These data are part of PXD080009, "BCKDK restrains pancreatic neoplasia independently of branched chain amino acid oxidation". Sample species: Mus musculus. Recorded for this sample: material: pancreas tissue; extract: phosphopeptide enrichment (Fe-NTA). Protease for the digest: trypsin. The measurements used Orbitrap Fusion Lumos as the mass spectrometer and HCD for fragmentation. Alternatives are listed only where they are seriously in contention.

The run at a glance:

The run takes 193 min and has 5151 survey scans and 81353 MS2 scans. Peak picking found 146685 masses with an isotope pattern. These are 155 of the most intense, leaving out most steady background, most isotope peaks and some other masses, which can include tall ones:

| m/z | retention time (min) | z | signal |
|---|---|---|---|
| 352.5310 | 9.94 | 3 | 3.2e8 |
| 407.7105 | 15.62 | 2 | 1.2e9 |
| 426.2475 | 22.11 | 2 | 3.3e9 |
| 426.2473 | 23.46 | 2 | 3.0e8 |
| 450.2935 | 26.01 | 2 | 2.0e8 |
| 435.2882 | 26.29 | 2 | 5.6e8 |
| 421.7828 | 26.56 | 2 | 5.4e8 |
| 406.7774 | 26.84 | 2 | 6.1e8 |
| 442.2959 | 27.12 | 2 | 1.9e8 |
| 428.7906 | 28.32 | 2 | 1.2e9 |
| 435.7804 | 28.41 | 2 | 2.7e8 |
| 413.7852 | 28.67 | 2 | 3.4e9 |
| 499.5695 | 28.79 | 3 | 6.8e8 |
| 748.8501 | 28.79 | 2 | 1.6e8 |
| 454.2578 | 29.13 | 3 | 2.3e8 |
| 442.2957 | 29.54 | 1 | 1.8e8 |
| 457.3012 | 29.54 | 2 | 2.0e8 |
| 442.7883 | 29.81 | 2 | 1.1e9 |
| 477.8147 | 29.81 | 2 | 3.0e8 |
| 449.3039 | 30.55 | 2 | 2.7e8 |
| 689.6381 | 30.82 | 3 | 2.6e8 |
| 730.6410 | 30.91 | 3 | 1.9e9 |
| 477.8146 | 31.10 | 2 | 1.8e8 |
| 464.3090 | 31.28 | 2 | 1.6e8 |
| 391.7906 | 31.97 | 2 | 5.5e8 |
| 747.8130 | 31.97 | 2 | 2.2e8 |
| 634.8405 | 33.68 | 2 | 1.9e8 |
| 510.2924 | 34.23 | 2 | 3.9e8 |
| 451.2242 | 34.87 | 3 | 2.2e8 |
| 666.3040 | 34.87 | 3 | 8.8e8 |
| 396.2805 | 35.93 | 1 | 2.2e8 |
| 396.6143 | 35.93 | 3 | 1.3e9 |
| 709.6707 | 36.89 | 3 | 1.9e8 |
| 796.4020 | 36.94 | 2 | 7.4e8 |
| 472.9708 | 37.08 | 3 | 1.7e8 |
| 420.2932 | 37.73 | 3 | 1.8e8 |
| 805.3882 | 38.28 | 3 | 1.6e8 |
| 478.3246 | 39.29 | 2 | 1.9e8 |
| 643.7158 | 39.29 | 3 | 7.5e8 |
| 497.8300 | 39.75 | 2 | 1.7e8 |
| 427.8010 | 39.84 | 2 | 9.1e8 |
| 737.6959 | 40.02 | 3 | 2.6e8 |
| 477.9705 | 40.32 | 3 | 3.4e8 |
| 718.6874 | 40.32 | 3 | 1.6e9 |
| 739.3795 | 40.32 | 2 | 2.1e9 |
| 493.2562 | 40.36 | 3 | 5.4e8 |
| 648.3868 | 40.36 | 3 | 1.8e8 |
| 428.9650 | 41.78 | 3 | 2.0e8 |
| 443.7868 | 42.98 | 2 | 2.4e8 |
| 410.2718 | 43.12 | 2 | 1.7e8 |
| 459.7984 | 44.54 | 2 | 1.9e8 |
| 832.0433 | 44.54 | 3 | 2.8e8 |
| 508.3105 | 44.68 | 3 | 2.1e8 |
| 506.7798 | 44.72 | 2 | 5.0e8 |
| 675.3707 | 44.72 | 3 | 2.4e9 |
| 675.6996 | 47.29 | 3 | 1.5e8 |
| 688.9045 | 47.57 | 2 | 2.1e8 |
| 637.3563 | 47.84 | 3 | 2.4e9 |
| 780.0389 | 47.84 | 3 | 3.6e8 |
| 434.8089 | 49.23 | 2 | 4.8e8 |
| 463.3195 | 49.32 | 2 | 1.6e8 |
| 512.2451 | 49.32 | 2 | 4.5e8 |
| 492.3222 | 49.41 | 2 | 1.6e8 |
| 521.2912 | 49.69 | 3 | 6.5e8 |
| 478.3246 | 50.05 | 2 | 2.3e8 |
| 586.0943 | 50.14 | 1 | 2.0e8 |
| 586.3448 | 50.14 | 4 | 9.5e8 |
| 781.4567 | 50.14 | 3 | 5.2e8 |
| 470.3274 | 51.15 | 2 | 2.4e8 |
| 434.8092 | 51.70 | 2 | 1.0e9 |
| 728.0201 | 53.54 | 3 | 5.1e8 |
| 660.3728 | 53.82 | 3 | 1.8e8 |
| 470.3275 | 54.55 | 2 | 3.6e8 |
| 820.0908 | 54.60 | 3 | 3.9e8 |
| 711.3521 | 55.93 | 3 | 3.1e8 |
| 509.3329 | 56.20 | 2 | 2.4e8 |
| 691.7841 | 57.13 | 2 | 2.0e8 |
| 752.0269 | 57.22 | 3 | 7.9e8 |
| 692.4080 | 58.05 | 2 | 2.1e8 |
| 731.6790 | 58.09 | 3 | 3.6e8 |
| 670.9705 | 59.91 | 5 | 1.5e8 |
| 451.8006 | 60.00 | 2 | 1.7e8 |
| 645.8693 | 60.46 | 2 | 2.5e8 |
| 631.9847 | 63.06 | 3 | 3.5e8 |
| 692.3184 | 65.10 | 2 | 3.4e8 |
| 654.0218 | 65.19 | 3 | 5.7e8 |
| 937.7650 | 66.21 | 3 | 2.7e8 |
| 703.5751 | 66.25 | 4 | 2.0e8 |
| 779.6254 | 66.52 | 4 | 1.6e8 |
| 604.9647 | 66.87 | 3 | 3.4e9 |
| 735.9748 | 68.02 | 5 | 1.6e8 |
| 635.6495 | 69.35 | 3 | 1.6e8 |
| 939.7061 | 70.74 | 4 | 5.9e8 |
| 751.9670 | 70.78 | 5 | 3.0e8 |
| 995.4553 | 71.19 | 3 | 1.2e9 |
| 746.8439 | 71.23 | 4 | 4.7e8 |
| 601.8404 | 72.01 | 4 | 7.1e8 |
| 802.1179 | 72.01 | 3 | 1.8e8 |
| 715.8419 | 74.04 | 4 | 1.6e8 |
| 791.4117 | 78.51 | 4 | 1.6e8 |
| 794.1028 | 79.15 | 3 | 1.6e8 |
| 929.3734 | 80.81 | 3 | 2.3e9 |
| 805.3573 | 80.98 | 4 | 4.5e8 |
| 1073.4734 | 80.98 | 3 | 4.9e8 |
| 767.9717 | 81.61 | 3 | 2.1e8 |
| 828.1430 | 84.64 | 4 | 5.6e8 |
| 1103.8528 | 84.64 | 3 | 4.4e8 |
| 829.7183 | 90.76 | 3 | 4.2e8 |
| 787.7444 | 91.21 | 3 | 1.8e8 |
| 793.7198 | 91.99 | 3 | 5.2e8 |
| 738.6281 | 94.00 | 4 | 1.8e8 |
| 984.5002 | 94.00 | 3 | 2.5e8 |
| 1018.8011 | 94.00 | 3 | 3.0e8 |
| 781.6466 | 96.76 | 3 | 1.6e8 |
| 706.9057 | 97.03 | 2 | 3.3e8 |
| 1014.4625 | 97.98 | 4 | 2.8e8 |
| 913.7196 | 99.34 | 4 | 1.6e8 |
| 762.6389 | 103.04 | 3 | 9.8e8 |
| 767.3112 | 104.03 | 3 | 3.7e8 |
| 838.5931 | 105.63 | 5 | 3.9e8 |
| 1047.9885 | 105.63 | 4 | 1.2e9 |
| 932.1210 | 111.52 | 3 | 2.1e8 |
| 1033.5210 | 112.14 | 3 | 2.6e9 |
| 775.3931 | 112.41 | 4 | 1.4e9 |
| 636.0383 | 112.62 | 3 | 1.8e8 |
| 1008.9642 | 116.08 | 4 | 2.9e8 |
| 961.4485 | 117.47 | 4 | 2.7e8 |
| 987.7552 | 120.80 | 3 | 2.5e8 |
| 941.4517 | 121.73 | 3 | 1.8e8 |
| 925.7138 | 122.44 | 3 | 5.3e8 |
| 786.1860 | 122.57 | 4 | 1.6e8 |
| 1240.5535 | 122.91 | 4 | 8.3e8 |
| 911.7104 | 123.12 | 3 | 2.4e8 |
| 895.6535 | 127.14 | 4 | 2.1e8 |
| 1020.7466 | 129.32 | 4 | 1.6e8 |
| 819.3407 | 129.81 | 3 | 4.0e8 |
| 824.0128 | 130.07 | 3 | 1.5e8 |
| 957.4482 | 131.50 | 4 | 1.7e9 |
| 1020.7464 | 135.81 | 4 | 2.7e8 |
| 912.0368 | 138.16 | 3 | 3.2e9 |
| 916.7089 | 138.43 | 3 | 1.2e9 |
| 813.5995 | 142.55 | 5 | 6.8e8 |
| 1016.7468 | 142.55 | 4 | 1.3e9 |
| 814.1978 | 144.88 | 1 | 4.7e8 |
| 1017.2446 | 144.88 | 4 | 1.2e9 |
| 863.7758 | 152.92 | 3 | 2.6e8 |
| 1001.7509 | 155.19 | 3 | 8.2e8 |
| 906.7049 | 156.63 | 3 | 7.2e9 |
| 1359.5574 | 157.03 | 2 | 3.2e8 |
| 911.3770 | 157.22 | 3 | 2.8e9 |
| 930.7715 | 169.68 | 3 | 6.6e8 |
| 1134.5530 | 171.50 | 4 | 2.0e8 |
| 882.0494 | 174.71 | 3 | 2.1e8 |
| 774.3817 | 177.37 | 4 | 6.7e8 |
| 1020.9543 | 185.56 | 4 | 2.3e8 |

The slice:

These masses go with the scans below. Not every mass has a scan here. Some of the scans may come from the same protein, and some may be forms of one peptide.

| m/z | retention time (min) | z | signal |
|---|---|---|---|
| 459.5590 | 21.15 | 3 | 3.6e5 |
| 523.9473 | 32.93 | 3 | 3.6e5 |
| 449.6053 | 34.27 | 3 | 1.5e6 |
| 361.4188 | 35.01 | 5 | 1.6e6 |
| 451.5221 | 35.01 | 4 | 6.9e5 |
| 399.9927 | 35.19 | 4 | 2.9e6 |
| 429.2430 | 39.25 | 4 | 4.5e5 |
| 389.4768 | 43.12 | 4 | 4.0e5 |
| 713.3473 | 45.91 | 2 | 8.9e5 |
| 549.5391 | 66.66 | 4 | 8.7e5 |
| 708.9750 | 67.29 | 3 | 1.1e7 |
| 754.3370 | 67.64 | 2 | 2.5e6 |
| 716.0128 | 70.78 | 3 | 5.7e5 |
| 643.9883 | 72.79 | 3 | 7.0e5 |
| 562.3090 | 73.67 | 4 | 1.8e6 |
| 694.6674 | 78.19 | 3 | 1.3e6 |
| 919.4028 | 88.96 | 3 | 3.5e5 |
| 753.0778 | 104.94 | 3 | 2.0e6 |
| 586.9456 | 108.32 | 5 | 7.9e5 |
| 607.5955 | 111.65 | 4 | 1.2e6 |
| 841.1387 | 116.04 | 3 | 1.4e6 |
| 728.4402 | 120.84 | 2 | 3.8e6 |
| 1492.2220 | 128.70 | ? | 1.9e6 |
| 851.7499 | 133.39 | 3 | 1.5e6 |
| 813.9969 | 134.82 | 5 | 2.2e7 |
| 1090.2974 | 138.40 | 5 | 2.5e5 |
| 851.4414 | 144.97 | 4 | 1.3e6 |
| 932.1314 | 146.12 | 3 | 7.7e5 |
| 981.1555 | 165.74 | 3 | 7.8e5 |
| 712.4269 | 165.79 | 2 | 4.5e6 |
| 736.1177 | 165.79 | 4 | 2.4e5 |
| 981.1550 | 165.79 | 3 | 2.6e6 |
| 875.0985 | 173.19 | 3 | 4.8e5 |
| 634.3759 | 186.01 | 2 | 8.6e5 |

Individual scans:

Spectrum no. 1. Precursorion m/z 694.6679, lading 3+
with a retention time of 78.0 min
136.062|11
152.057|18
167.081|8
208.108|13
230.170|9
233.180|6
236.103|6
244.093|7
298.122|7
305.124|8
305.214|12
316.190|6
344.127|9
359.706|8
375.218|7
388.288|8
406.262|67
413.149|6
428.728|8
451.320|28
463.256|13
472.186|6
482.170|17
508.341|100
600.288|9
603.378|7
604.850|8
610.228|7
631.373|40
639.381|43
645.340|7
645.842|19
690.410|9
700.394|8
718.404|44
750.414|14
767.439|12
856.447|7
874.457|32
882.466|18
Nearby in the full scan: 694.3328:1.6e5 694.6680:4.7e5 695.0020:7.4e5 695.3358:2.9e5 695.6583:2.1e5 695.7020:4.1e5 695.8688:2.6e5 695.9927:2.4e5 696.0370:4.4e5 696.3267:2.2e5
Matched peaks: y1 +K[TMTpro] 451.320, y2 +G 508.341, y3 +M 639.381, y4 +Q 767.439, y5 +D 882.466, b1 +[TMTpro]-T 406.262, b3 +PQ 631.373, b4 +S 718.404, y4-NH3 750.414, b4-H2O 700.394, b6-H3PO4 874.457, a3 603.378, a4 690.410, internal DQ 244.093, internal PMD 344.127, internal PMDQ 472.186, intact tag 305.214
Putative peptide: [TMTpro]-TPQSSS[Phospho]PMDQMGK[TMTpro]
Estimated confidence: fairly confident
Other contenders: [TMTpro]-TPQSS[Phospho]SPMDQMGK[TMTpro] (doubtful)

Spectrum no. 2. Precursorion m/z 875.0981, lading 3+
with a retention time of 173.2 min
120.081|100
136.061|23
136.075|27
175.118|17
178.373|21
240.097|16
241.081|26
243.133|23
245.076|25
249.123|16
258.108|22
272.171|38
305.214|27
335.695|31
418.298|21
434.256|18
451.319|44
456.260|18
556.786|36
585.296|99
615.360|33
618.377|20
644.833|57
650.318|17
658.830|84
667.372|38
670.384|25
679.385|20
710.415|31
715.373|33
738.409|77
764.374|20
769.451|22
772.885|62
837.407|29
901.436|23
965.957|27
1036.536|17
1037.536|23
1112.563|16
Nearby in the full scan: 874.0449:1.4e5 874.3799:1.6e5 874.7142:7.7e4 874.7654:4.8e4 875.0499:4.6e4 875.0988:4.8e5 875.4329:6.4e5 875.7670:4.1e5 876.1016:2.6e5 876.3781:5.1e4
Matched peaks: b1 +[TMTpro]-L 418.298, b3 +HD 670.384, b3^2 335.695, b4 +V 769.451, b7 +NND 1112.563, b7^2 556.786, b8^2 +G 585.296, b9^2 +F 658.830, b10^2 +L 715.373, b11^2 +D 772.885, b12^2 +E 837.407, b13^2 +Q 901.436, b14^2 +E 965.957, y2-H2O 249.123, b9-NH3^2 650.318, b11-NH3^2 764.374, internal EQ-H2O 240.097, internal EL 243.133, internal DE 245.076, internal EQ 258.108, immonium F 120.081, intact tag 305.214
Putative peptide: [TMTpro]-LHDVNNDGFLDEQELEALFT
Estimated confidence: confident
Other contenders: n/a

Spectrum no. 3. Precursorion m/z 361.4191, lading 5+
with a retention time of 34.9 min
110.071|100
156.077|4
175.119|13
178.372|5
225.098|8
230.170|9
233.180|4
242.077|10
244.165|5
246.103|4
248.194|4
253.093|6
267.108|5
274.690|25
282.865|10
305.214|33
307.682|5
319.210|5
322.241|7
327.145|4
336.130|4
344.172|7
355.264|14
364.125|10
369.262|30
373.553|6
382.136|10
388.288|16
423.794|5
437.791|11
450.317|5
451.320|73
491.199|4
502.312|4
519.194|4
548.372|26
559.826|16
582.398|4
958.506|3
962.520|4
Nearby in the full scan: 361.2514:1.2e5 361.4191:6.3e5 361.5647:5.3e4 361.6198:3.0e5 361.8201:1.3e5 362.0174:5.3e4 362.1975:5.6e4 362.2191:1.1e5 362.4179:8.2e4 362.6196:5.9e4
Matched peaks: y1 +K[TMTpro] 451.320, y2 +P 548.372, y2^2 274.690, b1^2 +[TMTpro]-K[TMTpro] 369.262, b2^2 +H 437.791, b3^2 +E 502.312, b4^2 +D 559.826, b4^3 373.553, internal DH-CO 225.098, internal DH 253.093, internal HE 267.108, internal HED-H2O 364.125, internal HED 382.136, internal HEDH 519.194, immonium H 110.071, intact tag 305.214
Putative peptide: [TMTpro]-K[TMTpro]HEDHPK[TMTpro]
Estimated confidence: confident
Other contenders: n/a

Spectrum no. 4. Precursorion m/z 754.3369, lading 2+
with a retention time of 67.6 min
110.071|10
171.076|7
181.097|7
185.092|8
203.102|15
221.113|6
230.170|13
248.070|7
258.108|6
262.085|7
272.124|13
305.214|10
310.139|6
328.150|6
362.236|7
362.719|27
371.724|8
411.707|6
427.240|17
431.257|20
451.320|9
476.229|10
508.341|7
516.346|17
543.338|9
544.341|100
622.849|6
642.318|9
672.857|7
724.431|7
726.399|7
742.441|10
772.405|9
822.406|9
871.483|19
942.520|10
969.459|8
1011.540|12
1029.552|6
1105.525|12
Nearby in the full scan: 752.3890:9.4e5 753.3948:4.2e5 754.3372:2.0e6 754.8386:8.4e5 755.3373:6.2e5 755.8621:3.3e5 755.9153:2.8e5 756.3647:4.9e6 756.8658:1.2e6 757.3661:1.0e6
Matched peaks: y2 +TT 221.113, b1 +[TMTpro]-G 362.236, b3 +S[Phospho]L 642.318, b6 +PTE 969.459, y2-H2O 203.102, b2-H3PO4 431.257, b3-H3PO4 544.341, b5-H3PO4 742.441, b5-H2O 822.406, b6-H3PO4 871.483, b7-H3PO4 942.520, b8-H3PO4 1029.552, internal SC[Carbamidomethyl] 248.070, internal C[Carbamidomethyl]T 262.085, internal PTE-H2O 310.139, internal PTE 328.150, intact tag 305.214
Putative peptide: [TMTpro]-GS[Phospho]LPTEASC[Carbamidomethyl]TT
Estimated confidence: confident
Other contenders: n/a

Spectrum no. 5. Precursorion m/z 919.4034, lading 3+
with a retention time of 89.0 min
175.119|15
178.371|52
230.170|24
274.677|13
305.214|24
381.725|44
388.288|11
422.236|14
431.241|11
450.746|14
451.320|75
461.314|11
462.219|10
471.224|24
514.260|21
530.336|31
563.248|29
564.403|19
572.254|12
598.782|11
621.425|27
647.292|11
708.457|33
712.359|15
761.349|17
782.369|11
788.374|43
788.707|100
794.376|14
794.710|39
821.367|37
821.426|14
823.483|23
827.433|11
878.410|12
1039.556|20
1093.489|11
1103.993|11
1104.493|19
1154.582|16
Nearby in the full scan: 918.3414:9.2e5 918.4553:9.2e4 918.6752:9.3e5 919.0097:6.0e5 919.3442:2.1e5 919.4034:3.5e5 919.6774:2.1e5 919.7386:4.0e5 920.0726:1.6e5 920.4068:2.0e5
Matched peaks: y1 +K[TMTpro] 451.320, y2 +L 564.403, y3 +G 621.425, y4 +S 708.457, y5 +D 823.483, y7 +SE 1039.556, y8 +D 1154.582, b1 +[TMTpro]-R 461.314, b5^2 471.224, b2-H3PO4 530.336, b5-H3PO4^2 422.236, b5-H2O^2 462.219, b7-H3PO4^2 563.248, intact tag 305.214
Putative peptide: [TMTpro]-RS[Phospho]PTDS[Phospho]DVS[Phospho]LDSEDSGLK[TMTpro]
Estimated confidence: fairly confident
Other contenders: [TMTpro]-RSPT[Phospho]DS[Phospho]DVS[Phospho]LDSEDSGLK[TMTpro] (doubtful)

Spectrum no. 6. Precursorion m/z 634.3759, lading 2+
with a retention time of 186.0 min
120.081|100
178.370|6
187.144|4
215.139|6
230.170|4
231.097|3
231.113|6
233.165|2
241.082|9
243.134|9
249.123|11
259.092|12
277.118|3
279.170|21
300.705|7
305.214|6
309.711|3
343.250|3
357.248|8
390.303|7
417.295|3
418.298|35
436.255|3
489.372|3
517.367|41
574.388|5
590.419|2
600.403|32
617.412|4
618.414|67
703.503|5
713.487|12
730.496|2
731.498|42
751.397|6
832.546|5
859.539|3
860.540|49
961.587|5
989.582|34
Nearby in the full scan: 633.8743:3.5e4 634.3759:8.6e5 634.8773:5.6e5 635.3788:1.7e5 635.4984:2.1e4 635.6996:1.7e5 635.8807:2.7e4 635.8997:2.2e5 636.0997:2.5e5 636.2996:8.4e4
Matched peaks: y2 +FL 279.170, b1 +[TMTpro]-L 418.298, b2 +V 517.367, b3 +T 618.414, b4 +L 731.498, b5 +E 860.540, b6 +E 989.582, b3-H2O 600.403, b4-H2O 713.487, a1 390.303, a2 489.372, a3 590.419, a4 703.503, a5 832.546, a6 961.587, internal TL-CO 187.144, internal TL 215.139, internal EE-CO 231.097, internal EE-H2O 241.082, internal LE 243.134, internal EF-CO 249.123, internal EE 259.092, internal EF 277.118, immonium F 120.081, intact tag 305.214
Putative peptide: [TMTpro]-LVTLEEFL
Estimated confidence: confident
Other contenders: n/a

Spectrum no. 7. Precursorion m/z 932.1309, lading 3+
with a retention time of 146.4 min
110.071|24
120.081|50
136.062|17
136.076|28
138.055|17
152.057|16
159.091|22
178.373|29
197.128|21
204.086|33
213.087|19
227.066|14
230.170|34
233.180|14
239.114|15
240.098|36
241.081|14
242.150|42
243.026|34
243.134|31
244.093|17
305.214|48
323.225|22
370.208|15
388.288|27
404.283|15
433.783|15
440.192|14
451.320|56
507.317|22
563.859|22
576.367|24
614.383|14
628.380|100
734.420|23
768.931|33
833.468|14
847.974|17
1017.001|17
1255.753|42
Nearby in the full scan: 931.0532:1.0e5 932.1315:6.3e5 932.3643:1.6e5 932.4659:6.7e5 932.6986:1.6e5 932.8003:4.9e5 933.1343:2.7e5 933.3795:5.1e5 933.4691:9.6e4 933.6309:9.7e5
Matched peaks: b2^2 +[TMTpro]-K[TMTpro]E 433.783, b3^2 +F 507.317, b4^2 +L 563.859, b5 +E 1255.753, b5^2 628.380, b7^2 +PD 734.420, y2-H2O 242.150, y2-NH3 243.134, y3-H2O 370.208, b8-H3PO4^2 768.931, b11-H2O^2 1017.001, immonium F 120.081, immonium W 159.091, intact tag 305.214
Putative peptide: [TMTpro]-K[TMTpro]EFLEPDS[Phospho]WETLDQQQL
Estimated confidence: leaning
Other contenders: [TMTpro]-K[TMTpro]EFLEPDSWET[Phospho]LDQQQL (doubtful)

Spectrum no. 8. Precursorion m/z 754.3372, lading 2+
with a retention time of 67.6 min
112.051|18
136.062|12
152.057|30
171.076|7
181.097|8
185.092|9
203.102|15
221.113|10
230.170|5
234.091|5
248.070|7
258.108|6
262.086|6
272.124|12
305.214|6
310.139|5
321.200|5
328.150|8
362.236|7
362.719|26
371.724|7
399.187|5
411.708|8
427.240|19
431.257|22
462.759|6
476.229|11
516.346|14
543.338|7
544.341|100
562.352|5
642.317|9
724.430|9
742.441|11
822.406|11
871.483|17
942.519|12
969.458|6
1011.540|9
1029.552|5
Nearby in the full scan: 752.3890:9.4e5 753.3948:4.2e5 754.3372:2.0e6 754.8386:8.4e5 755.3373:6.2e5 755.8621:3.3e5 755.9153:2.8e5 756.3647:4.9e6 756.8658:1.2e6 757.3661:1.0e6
Same precursor as scan 4 and at about the same time. The peaks in common include scan 4's b1, b3, b6 and y2.
Matched peaks: y2 +TT 221.113, b1 +[TMTpro]-G 362.236, b3 +S[Phospho]L 642.317, b6 +PTE 969.458, y2-H2O 203.102, b2-H3PO4 431.257, b3-H3PO4 544.341, b5-H3PO4 742.441, b5-H2O 822.406, b6-H3PO4 871.483, b7-H3PO4 942.519, b8-H3PO4 1029.552, internal C[Carbamidomethyl]T-CO 234.091, internal SC[Carbamidomethyl] 248.070, internal C[Carbamidomethyl]T 262.086, internal PTE-H2O 310.139, internal PTE 328.150, internal PTEA 399.187, intact tag 305.214
Putative peptide: [TMTpro]-GS[Phospho]LPTEASC[Carbamidomethyl]TT
Estimated confidence: confident
Other contenders: n/a

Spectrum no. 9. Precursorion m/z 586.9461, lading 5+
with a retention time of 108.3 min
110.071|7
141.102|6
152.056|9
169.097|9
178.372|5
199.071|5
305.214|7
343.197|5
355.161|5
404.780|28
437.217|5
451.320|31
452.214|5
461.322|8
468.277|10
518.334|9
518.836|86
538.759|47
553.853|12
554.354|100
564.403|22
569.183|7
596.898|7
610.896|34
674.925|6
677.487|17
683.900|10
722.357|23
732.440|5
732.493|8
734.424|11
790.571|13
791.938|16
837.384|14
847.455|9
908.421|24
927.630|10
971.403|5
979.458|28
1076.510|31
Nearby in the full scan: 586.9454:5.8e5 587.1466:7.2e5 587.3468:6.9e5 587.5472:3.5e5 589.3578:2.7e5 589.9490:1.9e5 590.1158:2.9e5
Matched peaks: y1 +K[TMTpro] 451.320, y2 +L 564.403, y3 +L 677.487, y4 +L 790.571, y5 +H 927.630, y9^2 683.900, y10^2 +T 734.424, y11^2 +D 791.938, b2^2 +[TMTpro]-AK[TMTpro] 404.780, b3^2 +L 461.322, b4^2 +D 518.836, b5^2 +A 554.354, b6^2 +L 610.896, b7^2 +Q 674.925, b8^2 +D 732.440, y12-NH3^2 847.455, immonium H 110.071, intact tag 305.214
Putative peptide: [TMTpro]-AK[TMTpro]LDALQDTGMNHHLLLK[TMTpro]
Estimated confidence: confident
Other contenders: n/a

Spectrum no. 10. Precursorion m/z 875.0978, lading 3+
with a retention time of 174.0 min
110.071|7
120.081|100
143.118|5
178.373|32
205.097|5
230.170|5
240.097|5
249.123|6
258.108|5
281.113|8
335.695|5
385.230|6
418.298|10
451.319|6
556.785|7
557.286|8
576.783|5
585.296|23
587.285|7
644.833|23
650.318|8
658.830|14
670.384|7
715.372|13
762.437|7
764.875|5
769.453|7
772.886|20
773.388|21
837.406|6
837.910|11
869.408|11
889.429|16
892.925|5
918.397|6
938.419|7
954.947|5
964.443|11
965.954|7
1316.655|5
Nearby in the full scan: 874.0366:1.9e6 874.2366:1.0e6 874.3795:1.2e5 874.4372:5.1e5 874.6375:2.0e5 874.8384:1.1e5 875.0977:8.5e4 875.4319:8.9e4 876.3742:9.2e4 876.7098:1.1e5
Same precursor as scan 2. The peaks in common include that scan's b4, b7^2, b8^2, b9^2, b10^2, b11^2, b12^2 and b14^2.
Matched peaks: b1 +[TMTpro]-L 418.298, b3 +HD 670.384, b3^2 335.695, b4 +V 769.453, b4^2 385.230, b7^2 +NND 556.785, b8^2 +G 585.296, b9 +F 1316.655, b9^2 658.830, b10^2 +L 715.372, b11^2 +D 772.886, b12^2 +E 837.406, b14^2 +QE 965.954, y2-H2O 249.123, b8-NH3^2 576.783, b9-NH3^2 650.318, b13-NH3^2 892.925, internal GF 205.097, internal EQ-H2O 240.097, internal EQ 258.108, immonium H 110.071, immonium F 120.081, b7^2 iso1 557.286, b11^2 iso1 773.388, b12^2 iso1 837.910
Putative peptide: [TMTpro]-LHDVNNDGFLDEQELEALFT
Estimated confidence: confident
Other contenders: n/a

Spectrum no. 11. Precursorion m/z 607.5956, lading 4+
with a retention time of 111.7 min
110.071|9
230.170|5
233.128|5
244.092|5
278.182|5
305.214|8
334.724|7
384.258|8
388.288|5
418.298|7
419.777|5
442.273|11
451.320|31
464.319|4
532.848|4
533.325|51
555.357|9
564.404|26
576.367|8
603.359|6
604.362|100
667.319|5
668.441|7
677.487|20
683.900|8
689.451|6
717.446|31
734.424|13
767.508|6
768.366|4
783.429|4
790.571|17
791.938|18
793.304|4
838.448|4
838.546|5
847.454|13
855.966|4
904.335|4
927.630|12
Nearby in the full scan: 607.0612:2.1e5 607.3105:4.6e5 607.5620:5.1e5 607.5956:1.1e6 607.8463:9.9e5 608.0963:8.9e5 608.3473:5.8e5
Relative to scan 9, this peptide measures about 503.34 Da lighter. Shared peaks include scan 9's y1, y2, y3, y4, y5, y9^2, y10^2 and y11^2.
Matched peaks: y1 +K[TMTpro] 451.320, y2 +L 564.404, y3 +L 677.487, y4 +L 790.571, y5 +H 927.630, y5^2 464.319, y6^2 +H 532.848, y9^2 +GMN 683.900, y10^2 +T 734.424, y11^2 +D 791.938, y12^2 +Q 855.966, b1 +[TMTpro]-L 418.298, b2 +D 533.325, b3 +A 604.362, b4 +L 717.446, y11-NH3^2 783.429, y12-NH3^2 847.454, a3 576.367, a4 689.451, internal QD 244.092, immonium H 110.071, intact tag 305.214
Putative peptide: [TMTpro]-LDALQDTGMNHHLLLK[TMTpro]
Estimated confidence: confident
Other contenders: n/a

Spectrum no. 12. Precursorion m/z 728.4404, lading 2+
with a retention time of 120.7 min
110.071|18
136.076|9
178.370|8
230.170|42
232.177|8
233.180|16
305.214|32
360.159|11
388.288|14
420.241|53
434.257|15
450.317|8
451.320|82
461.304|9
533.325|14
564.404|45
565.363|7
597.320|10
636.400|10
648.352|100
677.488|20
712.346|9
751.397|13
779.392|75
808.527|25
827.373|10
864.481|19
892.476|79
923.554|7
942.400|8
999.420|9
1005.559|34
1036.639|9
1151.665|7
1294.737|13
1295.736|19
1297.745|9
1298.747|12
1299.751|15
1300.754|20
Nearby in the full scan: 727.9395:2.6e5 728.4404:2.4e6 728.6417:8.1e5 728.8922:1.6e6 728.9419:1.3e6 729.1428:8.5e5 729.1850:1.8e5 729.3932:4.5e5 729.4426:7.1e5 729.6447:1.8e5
Matched peaks: y1 +K[TMTpro] 451.320, y2 +I 564.404, y3 +L 677.488, y4 +M 808.527, y5 +D 923.554, y6 +L 1036.639, b1 +[TMTpro]-D 420.241, b2 +L 533.325, b3 +D 648.352, b4 +M 779.392, b5 +L 892.476, b6 +I 1005.559, a4 751.397, a5 864.481, internal LDM 360.159, intact tag 305.214
Putative peptide: [TMTpro]-DLDMLIK[TMTpro]
Estimated confidence: confident
Other contenders: n/a

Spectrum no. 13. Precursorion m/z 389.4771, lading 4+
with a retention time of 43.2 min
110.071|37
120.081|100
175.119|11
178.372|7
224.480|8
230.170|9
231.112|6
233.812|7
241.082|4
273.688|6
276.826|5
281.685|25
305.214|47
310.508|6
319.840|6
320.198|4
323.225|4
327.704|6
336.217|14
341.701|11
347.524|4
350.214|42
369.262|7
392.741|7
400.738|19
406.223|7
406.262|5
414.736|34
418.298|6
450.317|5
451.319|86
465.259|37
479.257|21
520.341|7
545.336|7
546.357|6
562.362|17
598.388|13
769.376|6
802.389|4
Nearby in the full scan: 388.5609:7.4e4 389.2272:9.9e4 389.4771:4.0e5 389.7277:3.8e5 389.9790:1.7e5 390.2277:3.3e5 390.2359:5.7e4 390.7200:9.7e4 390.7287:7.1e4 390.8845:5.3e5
Matched peaks: y1 +K[TMTpro] 451.319, y2 +F 598.388, b1 +[TMTpro]-T 406.262, b2 +R 562.362, b2^2 281.685, b3^2 +H 350.214, b3^3 233.812, b4^2 +E 414.736, b4^3 276.826, b5^2 +E 479.257, b5^3 319.840, b2-NH3 545.336, b3-NH3^2 341.701, b4-NH3^2 406.223, immonium H 110.071, immonium F 120.081, intact tag 305.214
Putative peptide: [TMTpro]-TRHEEFK[TMTpro]
Estimated confidence: confident
Other contenders: n/a

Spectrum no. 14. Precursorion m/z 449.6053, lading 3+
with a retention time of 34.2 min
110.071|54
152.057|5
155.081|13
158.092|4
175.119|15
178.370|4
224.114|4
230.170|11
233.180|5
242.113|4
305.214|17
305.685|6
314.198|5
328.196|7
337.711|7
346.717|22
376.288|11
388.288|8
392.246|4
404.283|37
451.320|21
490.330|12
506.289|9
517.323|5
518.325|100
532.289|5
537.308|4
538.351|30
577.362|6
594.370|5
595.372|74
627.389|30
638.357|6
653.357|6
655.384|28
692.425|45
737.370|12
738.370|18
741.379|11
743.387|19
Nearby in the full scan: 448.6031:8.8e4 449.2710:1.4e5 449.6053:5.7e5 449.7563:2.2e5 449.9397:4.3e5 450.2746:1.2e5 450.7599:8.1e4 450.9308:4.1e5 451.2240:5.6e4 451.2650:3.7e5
Matched peaks: y1 +K[TMTpro] 451.320, y2 +S 538.351, y3 +G 595.372, y4 +P 692.425, y4^2 346.717, b1 +[TMTpro]-V 404.283, b2 +N 518.325, b3 +H 655.384, b3^2 328.196, y3-H2O 577.362, y4-H2O^2 337.711, b3-NH3 638.357, a1 376.288, a2 490.330, a3 627.389, internal PG 155.081, internal PGS 242.113, immonium H 110.071, intact tag 305.214
Putative peptide: [TMTpro]-VNHPGSK[TMTpro]
Estimated confidence: confident
Other contenders: n/a

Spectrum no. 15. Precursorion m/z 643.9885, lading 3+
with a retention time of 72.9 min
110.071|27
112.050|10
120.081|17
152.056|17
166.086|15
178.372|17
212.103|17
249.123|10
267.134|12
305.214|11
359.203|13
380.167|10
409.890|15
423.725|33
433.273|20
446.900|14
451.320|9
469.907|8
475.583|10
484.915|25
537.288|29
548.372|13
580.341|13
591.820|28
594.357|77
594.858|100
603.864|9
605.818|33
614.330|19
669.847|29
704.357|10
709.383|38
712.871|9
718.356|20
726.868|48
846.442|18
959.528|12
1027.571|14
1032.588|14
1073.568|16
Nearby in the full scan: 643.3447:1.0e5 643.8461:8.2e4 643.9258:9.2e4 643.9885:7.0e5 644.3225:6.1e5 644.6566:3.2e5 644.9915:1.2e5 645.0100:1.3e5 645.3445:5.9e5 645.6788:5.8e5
Matched peaks: y1 +F 166.086, y2 +T 267.134, b1 +[TMTpro]-Q 433.273, b2 +F 580.341, b3 +E 709.383, b4 +H 846.442, b4^2 423.725, b5 +L 959.528, b6 +N 1073.568, b6^2 537.288, b7^2 +H 605.818, b8^2 +Q 669.847, b9^2 +N 726.868, y2-H2O 249.123, b9-NH3^2 718.356, internal NP 212.103, internal NHQ 380.167, immonium H 110.071, immonium F 120.081, intact tag 305.214
Putative peptide: [TMTpro]-QFEHLNHQNPNTF
Estimated confidence: confident
Other contenders: n/a

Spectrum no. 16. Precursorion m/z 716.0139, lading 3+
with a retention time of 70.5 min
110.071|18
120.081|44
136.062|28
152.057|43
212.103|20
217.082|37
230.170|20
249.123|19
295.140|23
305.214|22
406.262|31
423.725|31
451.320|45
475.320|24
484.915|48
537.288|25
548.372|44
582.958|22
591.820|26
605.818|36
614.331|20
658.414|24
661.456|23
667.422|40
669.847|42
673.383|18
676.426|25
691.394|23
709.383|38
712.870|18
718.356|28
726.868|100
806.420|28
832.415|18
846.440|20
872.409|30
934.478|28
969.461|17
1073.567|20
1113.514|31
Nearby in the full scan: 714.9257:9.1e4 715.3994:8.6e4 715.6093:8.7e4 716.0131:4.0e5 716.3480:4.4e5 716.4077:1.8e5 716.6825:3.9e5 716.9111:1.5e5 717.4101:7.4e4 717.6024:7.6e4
Relative to scan 15, this peptide measures about 216.08 Da heavier. Recurring here: that scan's b3, b4, b4^2, b6, b6^2, b7^2, b8^2 and b9^2.
Matched peaks: b3 +[TMTpro]-QFE 709.383, b4 +H 846.440, b4^2 423.725, b6 +LN 1073.567, b6^2 537.288, b7^2 +H 605.818, b8^2 +Q 669.847, b9^2 +N 726.868, b11^2 +PN 832.415, y2-H2O 217.082, b9-NH3^2 718.356, immonium H 110.071, immonium F 120.081, intact tag 305.214
Putative peptide: [TMTpro]-QFEHLNHQNPNTFES
Estimated confidence: confident
Other contenders: n/a

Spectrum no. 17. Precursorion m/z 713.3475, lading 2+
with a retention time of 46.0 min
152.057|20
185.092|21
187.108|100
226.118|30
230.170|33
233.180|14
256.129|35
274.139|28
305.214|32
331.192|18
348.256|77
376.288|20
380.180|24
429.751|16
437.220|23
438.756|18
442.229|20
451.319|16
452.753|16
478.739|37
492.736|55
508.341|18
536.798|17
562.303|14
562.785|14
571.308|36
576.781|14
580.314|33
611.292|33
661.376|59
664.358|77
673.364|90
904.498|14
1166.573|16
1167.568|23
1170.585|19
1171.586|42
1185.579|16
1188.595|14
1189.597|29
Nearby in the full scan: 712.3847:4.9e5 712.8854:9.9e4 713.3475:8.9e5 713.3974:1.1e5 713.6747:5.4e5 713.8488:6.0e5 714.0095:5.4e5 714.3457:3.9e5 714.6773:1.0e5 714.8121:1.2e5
Matched peaks: y2 +PA 187.108, y3 +S 274.139, y5 +PA 442.229, b5^2 492.736, b7^2 +PA 576.781, y3-H2O 256.129, b3-H3PO4 661.376, b8-H3PO4^2 571.308, b8-H2O^2 611.292, prec-H3PO4^2 664.358, intact tag 305.214
Putative peptide: [TMTpro]-MRS[Phospho]PQPASPA
Estimated confidence: tentative
Other contenders: [TMTpro]-MRSPQPAS[Phospho]PA (doubtful)

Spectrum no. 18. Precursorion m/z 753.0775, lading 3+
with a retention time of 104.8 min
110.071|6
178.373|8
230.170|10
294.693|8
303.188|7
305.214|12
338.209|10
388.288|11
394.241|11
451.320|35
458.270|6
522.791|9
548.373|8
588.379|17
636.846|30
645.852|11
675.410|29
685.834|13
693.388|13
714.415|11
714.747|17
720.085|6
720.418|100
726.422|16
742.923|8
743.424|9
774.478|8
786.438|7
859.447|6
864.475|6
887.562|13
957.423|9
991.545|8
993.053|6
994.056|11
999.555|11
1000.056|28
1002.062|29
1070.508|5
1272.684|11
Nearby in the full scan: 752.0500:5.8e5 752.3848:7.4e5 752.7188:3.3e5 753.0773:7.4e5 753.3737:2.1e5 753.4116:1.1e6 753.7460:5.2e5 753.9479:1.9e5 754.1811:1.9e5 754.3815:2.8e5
Matched peaks: y1 +K[TMTpro] 451.320, y2 +H 588.379, y2^2 294.693, y3 +S 675.410, y3^2 338.209, y4 +V 774.478, y5 +L 887.562, b3^2 +[TMTpro]-SGR 303.188, b9^2 685.834, b5-H3PO4^2 394.241, b6-H3PO4^2 458.270, b7-H3PO4^2 522.791, b9-H3PO4 1272.684, b9-H3PO4^2 636.846, b10-H3PO4^2 693.388, b11-H3PO4^2 742.923, b12-H3PO4^2 786.438, prec-H3PO4^3 720.418, immonium H 110.071, intact tag 305.214, b11-H3PO4^2 iso1 743.424
Putative peptide: [TMTpro]-SGRLS[Phospho]QELDLVSHK[TMTpro]
Estimated confidence: leaning
Other contenders: [TMTpro]-S[Phospho]GRLSQELDLVSHK[TMTpro] (doubtful)

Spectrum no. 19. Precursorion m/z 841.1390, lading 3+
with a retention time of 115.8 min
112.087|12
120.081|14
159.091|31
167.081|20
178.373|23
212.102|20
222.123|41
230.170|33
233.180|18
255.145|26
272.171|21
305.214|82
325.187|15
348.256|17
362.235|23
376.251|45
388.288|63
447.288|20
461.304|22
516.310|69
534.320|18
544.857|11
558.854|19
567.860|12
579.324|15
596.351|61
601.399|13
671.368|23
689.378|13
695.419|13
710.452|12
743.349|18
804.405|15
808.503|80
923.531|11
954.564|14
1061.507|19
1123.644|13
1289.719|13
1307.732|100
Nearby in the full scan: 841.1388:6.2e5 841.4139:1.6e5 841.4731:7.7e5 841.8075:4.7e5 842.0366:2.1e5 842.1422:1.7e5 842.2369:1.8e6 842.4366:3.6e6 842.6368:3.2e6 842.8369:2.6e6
Matched peaks: y2 +PR 272.171, y5 +PNL 596.351, y6 +V 695.419, y7 +L 808.503, y8 +D 923.531, y10 +SL 1123.644, y12 +PS 1307.732, y15^2 +PAK[TMTpro] 954.564, b1 +[TMTpro]-A 376.251, b2 +A 447.288, y2-NH3 255.145, y5-NH3 579.324, y12-H2O 1289.719, b3-H3PO4 516.310, b6-H3PO4^2 558.854, a1 348.256, internal PN 212.102, internal PNL 325.187, internal PAK[TMTpro] 601.399, immonium R-NH3 112.087, intact tag 305.214
Putative peptide: [TMTpro]-AAS[Phospho]PAK[TMTpro]PSSLDLVPNLPR
Estimated confidence: fairly confident
Other contenders: n/a

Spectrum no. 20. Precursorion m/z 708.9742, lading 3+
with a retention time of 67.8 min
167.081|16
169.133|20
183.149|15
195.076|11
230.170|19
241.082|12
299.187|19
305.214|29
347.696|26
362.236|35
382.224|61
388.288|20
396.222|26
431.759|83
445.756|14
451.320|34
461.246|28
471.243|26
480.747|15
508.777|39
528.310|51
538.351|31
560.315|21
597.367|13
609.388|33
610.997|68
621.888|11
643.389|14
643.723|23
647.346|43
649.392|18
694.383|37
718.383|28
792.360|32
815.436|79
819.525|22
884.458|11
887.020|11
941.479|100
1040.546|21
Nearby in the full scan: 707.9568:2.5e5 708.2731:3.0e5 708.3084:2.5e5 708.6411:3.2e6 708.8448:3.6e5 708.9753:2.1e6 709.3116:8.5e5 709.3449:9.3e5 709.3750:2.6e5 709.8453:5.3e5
Matched peaks: y4 461.246, y5 +V 560.315, y6 +S 647.346, y7 +A 718.383, y8 +P 815.436, b1 +[TMTpro]-G 362.236, y9-H3PO4 884.458, y10-H3PO4 941.479, y10-H3PO4^2 471.243, y11-H3PO4 1040.546, b3-H3PO4 528.310, b5-H3PO4 792.360, intact tag 305.214
Putative peptide: [TMTpro]-GPS[Phospho]PS[Phospho]PVGS[Phospho]PASVAQSR
Estimated confidence: confident
Other contenders: n/a

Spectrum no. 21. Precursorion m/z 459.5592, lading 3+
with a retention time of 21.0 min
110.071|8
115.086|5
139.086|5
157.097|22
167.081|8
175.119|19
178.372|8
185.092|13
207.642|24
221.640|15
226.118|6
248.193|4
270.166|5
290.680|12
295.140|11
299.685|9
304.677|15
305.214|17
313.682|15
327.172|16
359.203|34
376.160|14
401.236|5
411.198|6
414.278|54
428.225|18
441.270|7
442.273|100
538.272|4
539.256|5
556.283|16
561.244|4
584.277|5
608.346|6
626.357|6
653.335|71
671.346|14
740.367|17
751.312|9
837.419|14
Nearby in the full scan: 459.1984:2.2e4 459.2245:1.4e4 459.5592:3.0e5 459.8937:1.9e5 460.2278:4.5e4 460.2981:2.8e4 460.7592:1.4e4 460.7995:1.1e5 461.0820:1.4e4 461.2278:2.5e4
Matched peaks: y1 +R 175.119, y3 +PS 359.203, y6 +PQS[Phospho] 751.312, y6^2 376.160, b1 +[TMTpro]-H 442.273, b1^2 221.640, b2^2 +P 270.166, b3 +S 626.357, b3^2 313.682, y4-H3PO4 428.225, y5-H3PO4 556.283, y6-H3PO4 653.335, y6-H3PO4^2 327.172, y7-H3PO4 740.367, y8-H3PO4 837.419, b3-H2O 608.346, b3-H2O^2 304.677, a1 414.278, internal PS-CO 157.097, internal PS-H2O 167.081, internal PS 185.092, internal PQ 226.118, immonium H 110.071, intact tag 305.214
Putative peptide: [TMTpro]-HPSPQS[Phospho]PSR
Estimated confidence: confident
Other contenders: n/a

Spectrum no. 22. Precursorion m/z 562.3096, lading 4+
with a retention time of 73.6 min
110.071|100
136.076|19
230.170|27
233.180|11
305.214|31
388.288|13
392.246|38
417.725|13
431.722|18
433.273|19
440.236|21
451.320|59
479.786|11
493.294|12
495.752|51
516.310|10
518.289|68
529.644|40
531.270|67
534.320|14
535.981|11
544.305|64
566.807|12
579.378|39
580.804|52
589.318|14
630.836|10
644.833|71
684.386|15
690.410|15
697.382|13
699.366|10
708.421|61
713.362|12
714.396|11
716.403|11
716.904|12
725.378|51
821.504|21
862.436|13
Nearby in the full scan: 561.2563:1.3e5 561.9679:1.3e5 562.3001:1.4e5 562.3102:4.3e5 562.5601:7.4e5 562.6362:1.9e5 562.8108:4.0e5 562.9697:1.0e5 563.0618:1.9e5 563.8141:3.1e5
Matched peaks: y1 +K[TMTpro] 451.320, y2 +Q 579.378, y3 +E 708.421, y4 +L 821.504, y5^2 +H 479.786, b1 +[TMTpro]-Q 433.273, b3 +EY 725.378, b4 +H 862.436, b4^2 431.722, b5^2 +Q 495.752, b6^2 +A 531.270, b7^2 +V 580.804, b8^2 +Q 644.833, b9^2 +H 713.362, y3-H2O 690.410, y9-NH3^2 684.386, b2-H2O 544.305, a2 534.320, a3 697.382, immonium H 110.071, immonium Y 136.076, intact tag 305.214
Putative peptide: [TMTpro]-QEYHQAVQHLEQK[TMTpro]
Estimated confidence: confident
Other contenders: n/a

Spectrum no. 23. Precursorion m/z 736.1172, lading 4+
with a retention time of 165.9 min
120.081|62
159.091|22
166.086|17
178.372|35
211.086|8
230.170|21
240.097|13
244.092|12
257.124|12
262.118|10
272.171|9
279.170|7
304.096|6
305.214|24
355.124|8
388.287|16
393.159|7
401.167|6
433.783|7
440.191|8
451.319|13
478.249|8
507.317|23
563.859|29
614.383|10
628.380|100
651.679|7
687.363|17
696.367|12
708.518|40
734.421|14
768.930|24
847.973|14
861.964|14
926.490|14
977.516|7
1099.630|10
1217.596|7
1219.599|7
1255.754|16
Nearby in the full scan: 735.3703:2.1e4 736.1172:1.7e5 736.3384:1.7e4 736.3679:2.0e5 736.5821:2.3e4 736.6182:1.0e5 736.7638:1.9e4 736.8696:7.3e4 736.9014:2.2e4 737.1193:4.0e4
Matched peaks: y1 +F 166.086, y2 +L 279.170, b2^2 +[TMTpro]-K[TMTpro]E 433.783, b3^2 +F 507.317, b4^2 +L 563.859, b5 +E 1255.754, b5^2 628.380, b7^2 +PD 734.421, b8-H3PO4^2 768.930, b9-H3PO4^2 861.964, b10-H3PO4^2 926.490, internal DQ 244.092, internal QQ 257.124, immonium F 120.081, immonium W 159.091, intact tag 305.214
Putative peptide: [TMTpro]-K[TMTpro]EFLEPDS[Phospho]WETLDQQQLF
Estimated confidence: confident
Other contenders: n/a

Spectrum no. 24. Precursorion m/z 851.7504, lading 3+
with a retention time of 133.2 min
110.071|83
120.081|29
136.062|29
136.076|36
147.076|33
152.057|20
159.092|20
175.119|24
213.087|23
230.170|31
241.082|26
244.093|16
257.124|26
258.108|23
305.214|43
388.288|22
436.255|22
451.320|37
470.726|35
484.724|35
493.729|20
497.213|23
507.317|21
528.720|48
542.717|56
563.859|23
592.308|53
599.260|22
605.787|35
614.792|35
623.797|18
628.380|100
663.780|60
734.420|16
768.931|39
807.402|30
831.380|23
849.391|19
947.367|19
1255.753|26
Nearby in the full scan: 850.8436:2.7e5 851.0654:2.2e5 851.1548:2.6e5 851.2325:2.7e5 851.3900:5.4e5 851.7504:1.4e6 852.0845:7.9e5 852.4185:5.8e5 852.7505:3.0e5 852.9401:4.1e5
Compared with scan 23, the neutral mass is about 388.21 Da lighter. The peaks in common include scan 23's b3^2, b4^2, b5, b5^2 and b7^2.
Matched peaks: y1 +Q 147.076, b3^2 +[TMTpro]-K[TMTpro]EF 507.317, b4^2 +L 563.859, b5 +E 1255.753, b5^2 628.380, b7^2 +PD 734.420, y2-H2O 257.124, y2-NH3 258.108, b8-H3PO4^2 768.931, immonium F 120.081, immonium W 159.092, intact tag 305.214
Putative peptide: [TMTpro]-K[TMTpro]EFLEPDS[Phospho]WETLDQQ
Estimated confidence: fairly confident
Other contenders: n/a

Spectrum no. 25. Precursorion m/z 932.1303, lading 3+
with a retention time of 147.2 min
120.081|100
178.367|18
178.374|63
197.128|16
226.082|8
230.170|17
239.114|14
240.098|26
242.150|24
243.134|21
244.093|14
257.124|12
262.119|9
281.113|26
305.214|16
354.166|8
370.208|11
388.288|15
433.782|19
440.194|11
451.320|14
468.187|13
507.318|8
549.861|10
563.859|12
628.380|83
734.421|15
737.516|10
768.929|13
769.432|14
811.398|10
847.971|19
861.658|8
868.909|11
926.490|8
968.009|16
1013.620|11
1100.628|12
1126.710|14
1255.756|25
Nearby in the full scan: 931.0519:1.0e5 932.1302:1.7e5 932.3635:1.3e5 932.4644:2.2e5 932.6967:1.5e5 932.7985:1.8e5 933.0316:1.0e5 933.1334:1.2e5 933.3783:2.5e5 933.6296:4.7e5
Relative to scan 23, this peptide measures about 147.07 Da lighter. The peaks in common include scan 23's b2^2, b3^2, b4^2, b5, b5^2 and b7^2.
Matched peaks: b1 +[TMTpro]-K[TMTpro] 737.516, b2^2 +E 433.782, b3 +F 1013.620, b3^2 507.318, b4 +L 1126.710, b4^2 563.859, b5 +E 1255.756, b5^2 628.380, b7^2 +PD 734.421, y2-H2O 242.150, y2-NH3 243.134, y3-H2O 370.208, b8-H3PO4^2 768.929, b10-H3PO4^2 926.490, internal DQ 244.093, internal QQ 257.124, immonium F 120.081, intact tag 305.214, b8-H3PO4^2 iso1 769.432
Putative peptide: [TMTpro]-K[TMTpro]EFLEPDS[Phospho]WETLDQQQL
Estimated confidence: confident
Other contenders: n/a

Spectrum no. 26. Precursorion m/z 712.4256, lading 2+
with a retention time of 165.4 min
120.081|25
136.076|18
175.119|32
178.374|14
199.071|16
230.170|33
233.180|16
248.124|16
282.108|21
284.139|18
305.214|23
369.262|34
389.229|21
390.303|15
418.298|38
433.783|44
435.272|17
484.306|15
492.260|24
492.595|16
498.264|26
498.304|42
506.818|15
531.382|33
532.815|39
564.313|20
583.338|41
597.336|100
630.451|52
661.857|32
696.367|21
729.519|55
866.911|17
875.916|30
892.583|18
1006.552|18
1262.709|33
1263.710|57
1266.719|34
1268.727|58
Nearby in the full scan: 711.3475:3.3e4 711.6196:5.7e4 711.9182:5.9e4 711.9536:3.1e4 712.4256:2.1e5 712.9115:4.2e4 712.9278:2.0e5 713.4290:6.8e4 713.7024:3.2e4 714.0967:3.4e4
Matched peaks: y1 +R 175.119, y3 +FL 435.272, y4 +E 564.313, y8 1006.552, b1 +[TMTpro]-L 418.298, a1 390.303, immonium F 120.081, intact tag 305.214
Putative peptide: [TMTpro]-LVTLEEFLR
Estimated confidence: tentative
Other contenders: [TMTpro]-LLLSEEFIR (doubtful)

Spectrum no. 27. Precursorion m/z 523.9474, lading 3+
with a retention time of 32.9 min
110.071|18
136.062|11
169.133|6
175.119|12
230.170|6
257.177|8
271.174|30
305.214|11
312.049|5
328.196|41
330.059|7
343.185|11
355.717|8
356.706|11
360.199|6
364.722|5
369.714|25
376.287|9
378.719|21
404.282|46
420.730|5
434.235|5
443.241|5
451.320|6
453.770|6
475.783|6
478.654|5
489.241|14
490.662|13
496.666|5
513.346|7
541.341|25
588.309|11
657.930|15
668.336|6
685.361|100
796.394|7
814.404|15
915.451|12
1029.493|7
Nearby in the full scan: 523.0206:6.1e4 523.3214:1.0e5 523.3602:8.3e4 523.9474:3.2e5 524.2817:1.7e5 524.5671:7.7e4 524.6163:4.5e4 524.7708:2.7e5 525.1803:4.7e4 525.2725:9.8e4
Matched peaks: y1 +R 175.119, y3 +NA 360.199, y4 +E 489.241, y5 +V 588.309, y6 +P 685.361, y6^2 343.185, y7 +E 814.404, y8 +T 915.451, y9 +N 1029.493, b1 +[TMTpro]-V 404.282, b2 +H 541.341, b2^2 271.174, b3^2 +N 328.196, b4^2 +T 378.719, b5^2 +E 443.241, y6-NH3 668.336, y7-H2O 796.394, b4-H2O^2 369.714, b5-H2O^2 434.235, a1 376.287, a2 513.346, immonium H 110.071, intact tag 305.214
Putative peptide: [TMTpro]-VHNTEPVENAR
Estimated confidence: confident
Other contenders: n/a

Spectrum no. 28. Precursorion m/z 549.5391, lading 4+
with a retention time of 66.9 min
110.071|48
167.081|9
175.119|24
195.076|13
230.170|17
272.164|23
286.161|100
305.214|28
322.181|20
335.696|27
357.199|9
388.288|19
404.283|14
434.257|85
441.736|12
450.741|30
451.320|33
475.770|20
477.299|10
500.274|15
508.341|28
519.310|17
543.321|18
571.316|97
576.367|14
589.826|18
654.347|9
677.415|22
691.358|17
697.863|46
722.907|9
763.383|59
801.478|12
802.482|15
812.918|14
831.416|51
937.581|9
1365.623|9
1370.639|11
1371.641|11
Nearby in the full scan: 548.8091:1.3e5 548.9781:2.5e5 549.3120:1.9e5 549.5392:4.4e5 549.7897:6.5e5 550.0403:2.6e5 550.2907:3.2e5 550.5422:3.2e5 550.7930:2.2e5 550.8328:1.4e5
Matched peaks: y1 +R 175.119, y5^2 475.770, y7^2 +ID 589.826, y8^2 +E 654.347, y9^2 +S 697.863, y10^2 +M 763.383, y11^2 +V 812.918, b1 +[TMTpro]-E 434.257, b2 +H 571.316, b2^2 286.161, b3^2 +V 335.696, a2 543.321, immonium H 110.071, intact tag 305.214
Putative peptide: [TMTpro]-EHVMSEIDNNK[TMTpro]DR
Estimated confidence: confident
Other contenders: n/a

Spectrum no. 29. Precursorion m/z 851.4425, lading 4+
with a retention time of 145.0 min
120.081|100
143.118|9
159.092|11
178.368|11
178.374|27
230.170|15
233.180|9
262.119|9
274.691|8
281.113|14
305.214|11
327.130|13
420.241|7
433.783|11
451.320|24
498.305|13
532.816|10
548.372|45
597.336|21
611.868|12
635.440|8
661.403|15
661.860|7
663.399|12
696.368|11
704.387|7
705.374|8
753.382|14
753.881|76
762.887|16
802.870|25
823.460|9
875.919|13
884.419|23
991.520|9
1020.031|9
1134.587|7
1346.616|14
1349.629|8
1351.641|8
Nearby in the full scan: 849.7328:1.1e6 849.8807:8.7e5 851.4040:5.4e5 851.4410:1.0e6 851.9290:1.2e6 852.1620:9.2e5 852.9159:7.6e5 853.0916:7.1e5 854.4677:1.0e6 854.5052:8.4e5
Matched peaks: y1 +K[TMTpro] 451.320, y2 +P 548.372, y2^2 274.691, y3 +D 663.399, b1 +[TMTpro]-D 420.241, b5^2 611.868, b6^2 +V 661.403, b11^2 991.520, b12^2 +G 1020.031, internal DPN 327.130, immonium F 120.081, immonium W 159.092, intact tag 305.214
Putative peptide: [TMTpro]-DQLK[TMTpro]EVWEETDGLDPNDFDPK[TMTpro]
Estimated confidence: fairly confident
Other contenders: n/a

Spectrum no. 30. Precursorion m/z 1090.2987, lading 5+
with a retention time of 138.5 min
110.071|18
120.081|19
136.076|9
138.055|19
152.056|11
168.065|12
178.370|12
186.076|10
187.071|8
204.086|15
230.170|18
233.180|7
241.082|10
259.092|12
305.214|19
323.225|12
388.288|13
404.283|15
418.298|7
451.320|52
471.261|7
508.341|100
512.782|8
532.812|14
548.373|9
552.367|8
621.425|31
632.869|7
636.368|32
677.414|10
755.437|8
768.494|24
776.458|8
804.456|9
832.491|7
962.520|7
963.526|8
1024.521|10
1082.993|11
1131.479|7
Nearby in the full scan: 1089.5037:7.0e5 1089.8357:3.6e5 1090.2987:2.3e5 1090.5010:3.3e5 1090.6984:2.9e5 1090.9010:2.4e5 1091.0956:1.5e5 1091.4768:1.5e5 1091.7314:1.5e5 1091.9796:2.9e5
Matched peaks: y1 +K[TMTpro] 451.320, y2 +G 508.341, y3 +L 621.425, y4 +F 768.494, b1 +[TMTpro]-V 404.283, b3-H3PO4 636.368, b5-H3PO4 804.456, b6-H3PO4^2 471.261, b16-H3PO4^2 1131.479, internal EG 187.071, internal EE-H2O 241.082, internal EE 259.092, immonium H 110.071, immonium F 120.081, immonium Y 136.076, intact tag 305.214
Putative peptide: [TMTpro]-VYS[Phospho]PAHT[Phospho]EEEEEEHLDPK[TMTpro]LEEEEEEGVGNDEEMAFLGK[TMTpro] picked at isotope +1
Estimated confidence: tentative
Other contenders: n/a

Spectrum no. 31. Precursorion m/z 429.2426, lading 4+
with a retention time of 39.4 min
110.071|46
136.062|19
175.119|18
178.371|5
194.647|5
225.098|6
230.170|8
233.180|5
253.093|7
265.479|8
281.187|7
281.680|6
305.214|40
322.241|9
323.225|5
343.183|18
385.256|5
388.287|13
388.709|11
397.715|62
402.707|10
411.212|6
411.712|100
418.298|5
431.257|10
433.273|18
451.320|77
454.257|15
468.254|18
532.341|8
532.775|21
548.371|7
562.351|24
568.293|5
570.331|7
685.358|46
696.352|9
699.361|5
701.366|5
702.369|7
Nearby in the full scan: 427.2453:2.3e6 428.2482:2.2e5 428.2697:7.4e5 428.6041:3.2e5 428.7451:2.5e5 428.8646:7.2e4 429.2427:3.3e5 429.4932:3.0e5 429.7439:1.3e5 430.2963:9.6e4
Matched peaks: y1 +K[TMTpro] 451.320, b1 +[TMTpro]-Q 433.273, b2 +H 570.331, b3 +D 685.358, b3^2 343.183, b4^2 +H 411.712, b5^2 +L 468.254, b6^2 +E 532.775, b7^2 +A 568.293, y2-NH3 562.351, y2-NH3^2 281.680, b4-H2O^2 402.707, internal HD-CO 225.098, internal HD 253.093, immonium H 110.071, intact tag 305.214
Putative peptide: [TMTpro]-QHDHLEAQK[TMTpro]
Estimated confidence: confident
Other contenders: n/a

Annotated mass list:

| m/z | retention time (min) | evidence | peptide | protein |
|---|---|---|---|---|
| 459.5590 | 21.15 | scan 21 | [TMTpro]-HPSPQS[Phospho]PSR | Synpo |
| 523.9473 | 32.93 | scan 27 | [TMTpro]-VHNTEPVENAR | Nucb2 |
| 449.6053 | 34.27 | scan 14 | [TMTpro]-VNHPGSK[TMTpro] | Nucb2 |
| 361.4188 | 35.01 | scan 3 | [TMTpro]-K[TMTpro]HEDHPK[TMTpro] | Nucb2 |
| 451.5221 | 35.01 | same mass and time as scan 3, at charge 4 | [TMTpro]-K[TMTpro]HEDHPK[TMTpro] | Nucb2 |
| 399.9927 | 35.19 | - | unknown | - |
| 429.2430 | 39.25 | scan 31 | [TMTpro]-QHDHLEAQK[TMTpro] | Nucb2 |
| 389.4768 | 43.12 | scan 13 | [TMTpro]-TRHEEFK[TMTpro] | Nucb2 |
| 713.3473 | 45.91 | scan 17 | [TMTpro]-MRS[Phospho]PQPASPA (uncertain) | Synpo, if the peptide is right |
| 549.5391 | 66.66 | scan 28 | [TMTpro]-EHVMSEIDNNK[TMTpro]DR | Nucb2 |
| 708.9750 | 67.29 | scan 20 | [TMTpro]-GPS[Phospho]PS[Phospho]PVGS[Phospho]PASVAQSR | Arid1a |
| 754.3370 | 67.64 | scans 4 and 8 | [TMTpro]-GS[Phospho]LPTEASC[Carbamidomethyl]TT | Synpo |
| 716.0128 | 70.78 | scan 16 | [TMTpro]-QFEHLNHQNPNTFES | Nucb2 |
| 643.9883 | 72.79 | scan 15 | [TMTpro]-QFEHLNHQNPNTF | Nucb2 |
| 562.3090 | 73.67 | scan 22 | [TMTpro]-QEYHQAVQHLEQK[TMTpro] | Nucb2 |
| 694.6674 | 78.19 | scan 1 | [TMTpro]-TPQSSS[Phospho]PMDQMGK[TMTpro] (site uncertain) | Arid1a |
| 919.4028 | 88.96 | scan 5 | [TMTpro]-RS[Phospho]PTDS[Phospho]DVS[Phospho]LDSEDSGLK[TMTpro] (site uncertain) | Synpo |
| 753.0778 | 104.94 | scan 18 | [TMTpro]-SGRLS[Phospho]QELDLVSHK[TMTpro] (site uncertain) | Nucb2 |
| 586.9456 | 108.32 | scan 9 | [TMTpro]-AK[TMTpro]LDALQDTGMNHHLLLK[TMTpro] | Nucb2 |
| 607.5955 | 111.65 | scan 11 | [TMTpro]-LDALQDTGMNHHLLLK[TMTpro] | Nucb2 |
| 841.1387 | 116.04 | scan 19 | [TMTpro]-AAS[Phospho]PAK[TMTpro]PSSLDLVPNLPR | Synpo |
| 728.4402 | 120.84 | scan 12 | [TMTpro]-DLDMLIK[TMTpro] | Nucb2 |
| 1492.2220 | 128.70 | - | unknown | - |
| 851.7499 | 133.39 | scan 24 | [TMTpro]-K[TMTpro]EFLEPDS[Phospho]WETLDQQ | Nucb2 |
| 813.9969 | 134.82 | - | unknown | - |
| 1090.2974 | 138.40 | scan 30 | [TMTpro]-VYS[Phospho]PAHT[Phospho]EEEEEEHLDPK[TMTpro]LEEEEEEGVGNDEEMAFLGK[TMTpro] picked at isotope +1 (uncertain) | Arid1a, if the peptide is right |
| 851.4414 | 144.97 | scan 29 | [TMTpro]-DQLK[TMTpro]EVWEETDGLDPNDFDPK[TMTpro] | Nucb2 |
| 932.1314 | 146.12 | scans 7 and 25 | [TMTpro]-K[TMTpro]EFLEPDS[Phospho]WETLDQQQL | Nucb2 |
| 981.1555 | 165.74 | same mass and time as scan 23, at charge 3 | [TMTpro]-K[TMTpro]EFLEPDS[Phospho]WETLDQQQLF | Nucb2 |
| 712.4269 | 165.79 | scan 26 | [TMTpro]-LVTLEEFLR (uncertain) | Nucb2, if the peptide is right |
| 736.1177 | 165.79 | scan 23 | [TMTpro]-K[TMTpro]EFLEPDS[Phospho]WETLDQQQLF | Nucb2 |
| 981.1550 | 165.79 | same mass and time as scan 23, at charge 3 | [TMTpro]-K[TMTpro]EFLEPDS[Phospho]WETLDQQQLF | Nucb2 |
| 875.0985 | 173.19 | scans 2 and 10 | [TMTpro]-LHDVNNDGFLDEQELEALFT | Nucb2 |
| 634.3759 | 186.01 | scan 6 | [TMTpro]-LVTLEEFL | Nucb2 (or a close relative) |

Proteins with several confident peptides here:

- Scans 1 and 20: 2 peptides of AT-rich interactive domain-containing protein 1A (Arid1a, A2BH40). These scans cover residues 379-391 and 695-711 of its 2283 residues. Scan 30 may belong here too.
- Scans 2, 3, 6, 7, 9, 10, 11, 12, 13, 14, 15, 16, 18, 22, 23, 24, 25, 27, 28, 29 and 31: 19 peptides of Nucleobindin-2 (Nucb2, P81117). These scans cover residues 34-44, 85-98, 120-152, 154-160, 172-178, 213-247, 252-271, 299-319, 325-342 and 378-399 of its 420 residues. 1 of the peptides could also come from a close relative. Scan 26 may belong here too.
- Scans 4, 5, 8, 19 and 21: 4 peptides of Synaptopodin (Synpo, E9Q3E2). These scans cover residues 225-233, 831-848, 1050-1067 and 1090-1100 of its 1100 residues. Scan 17 may belong here too.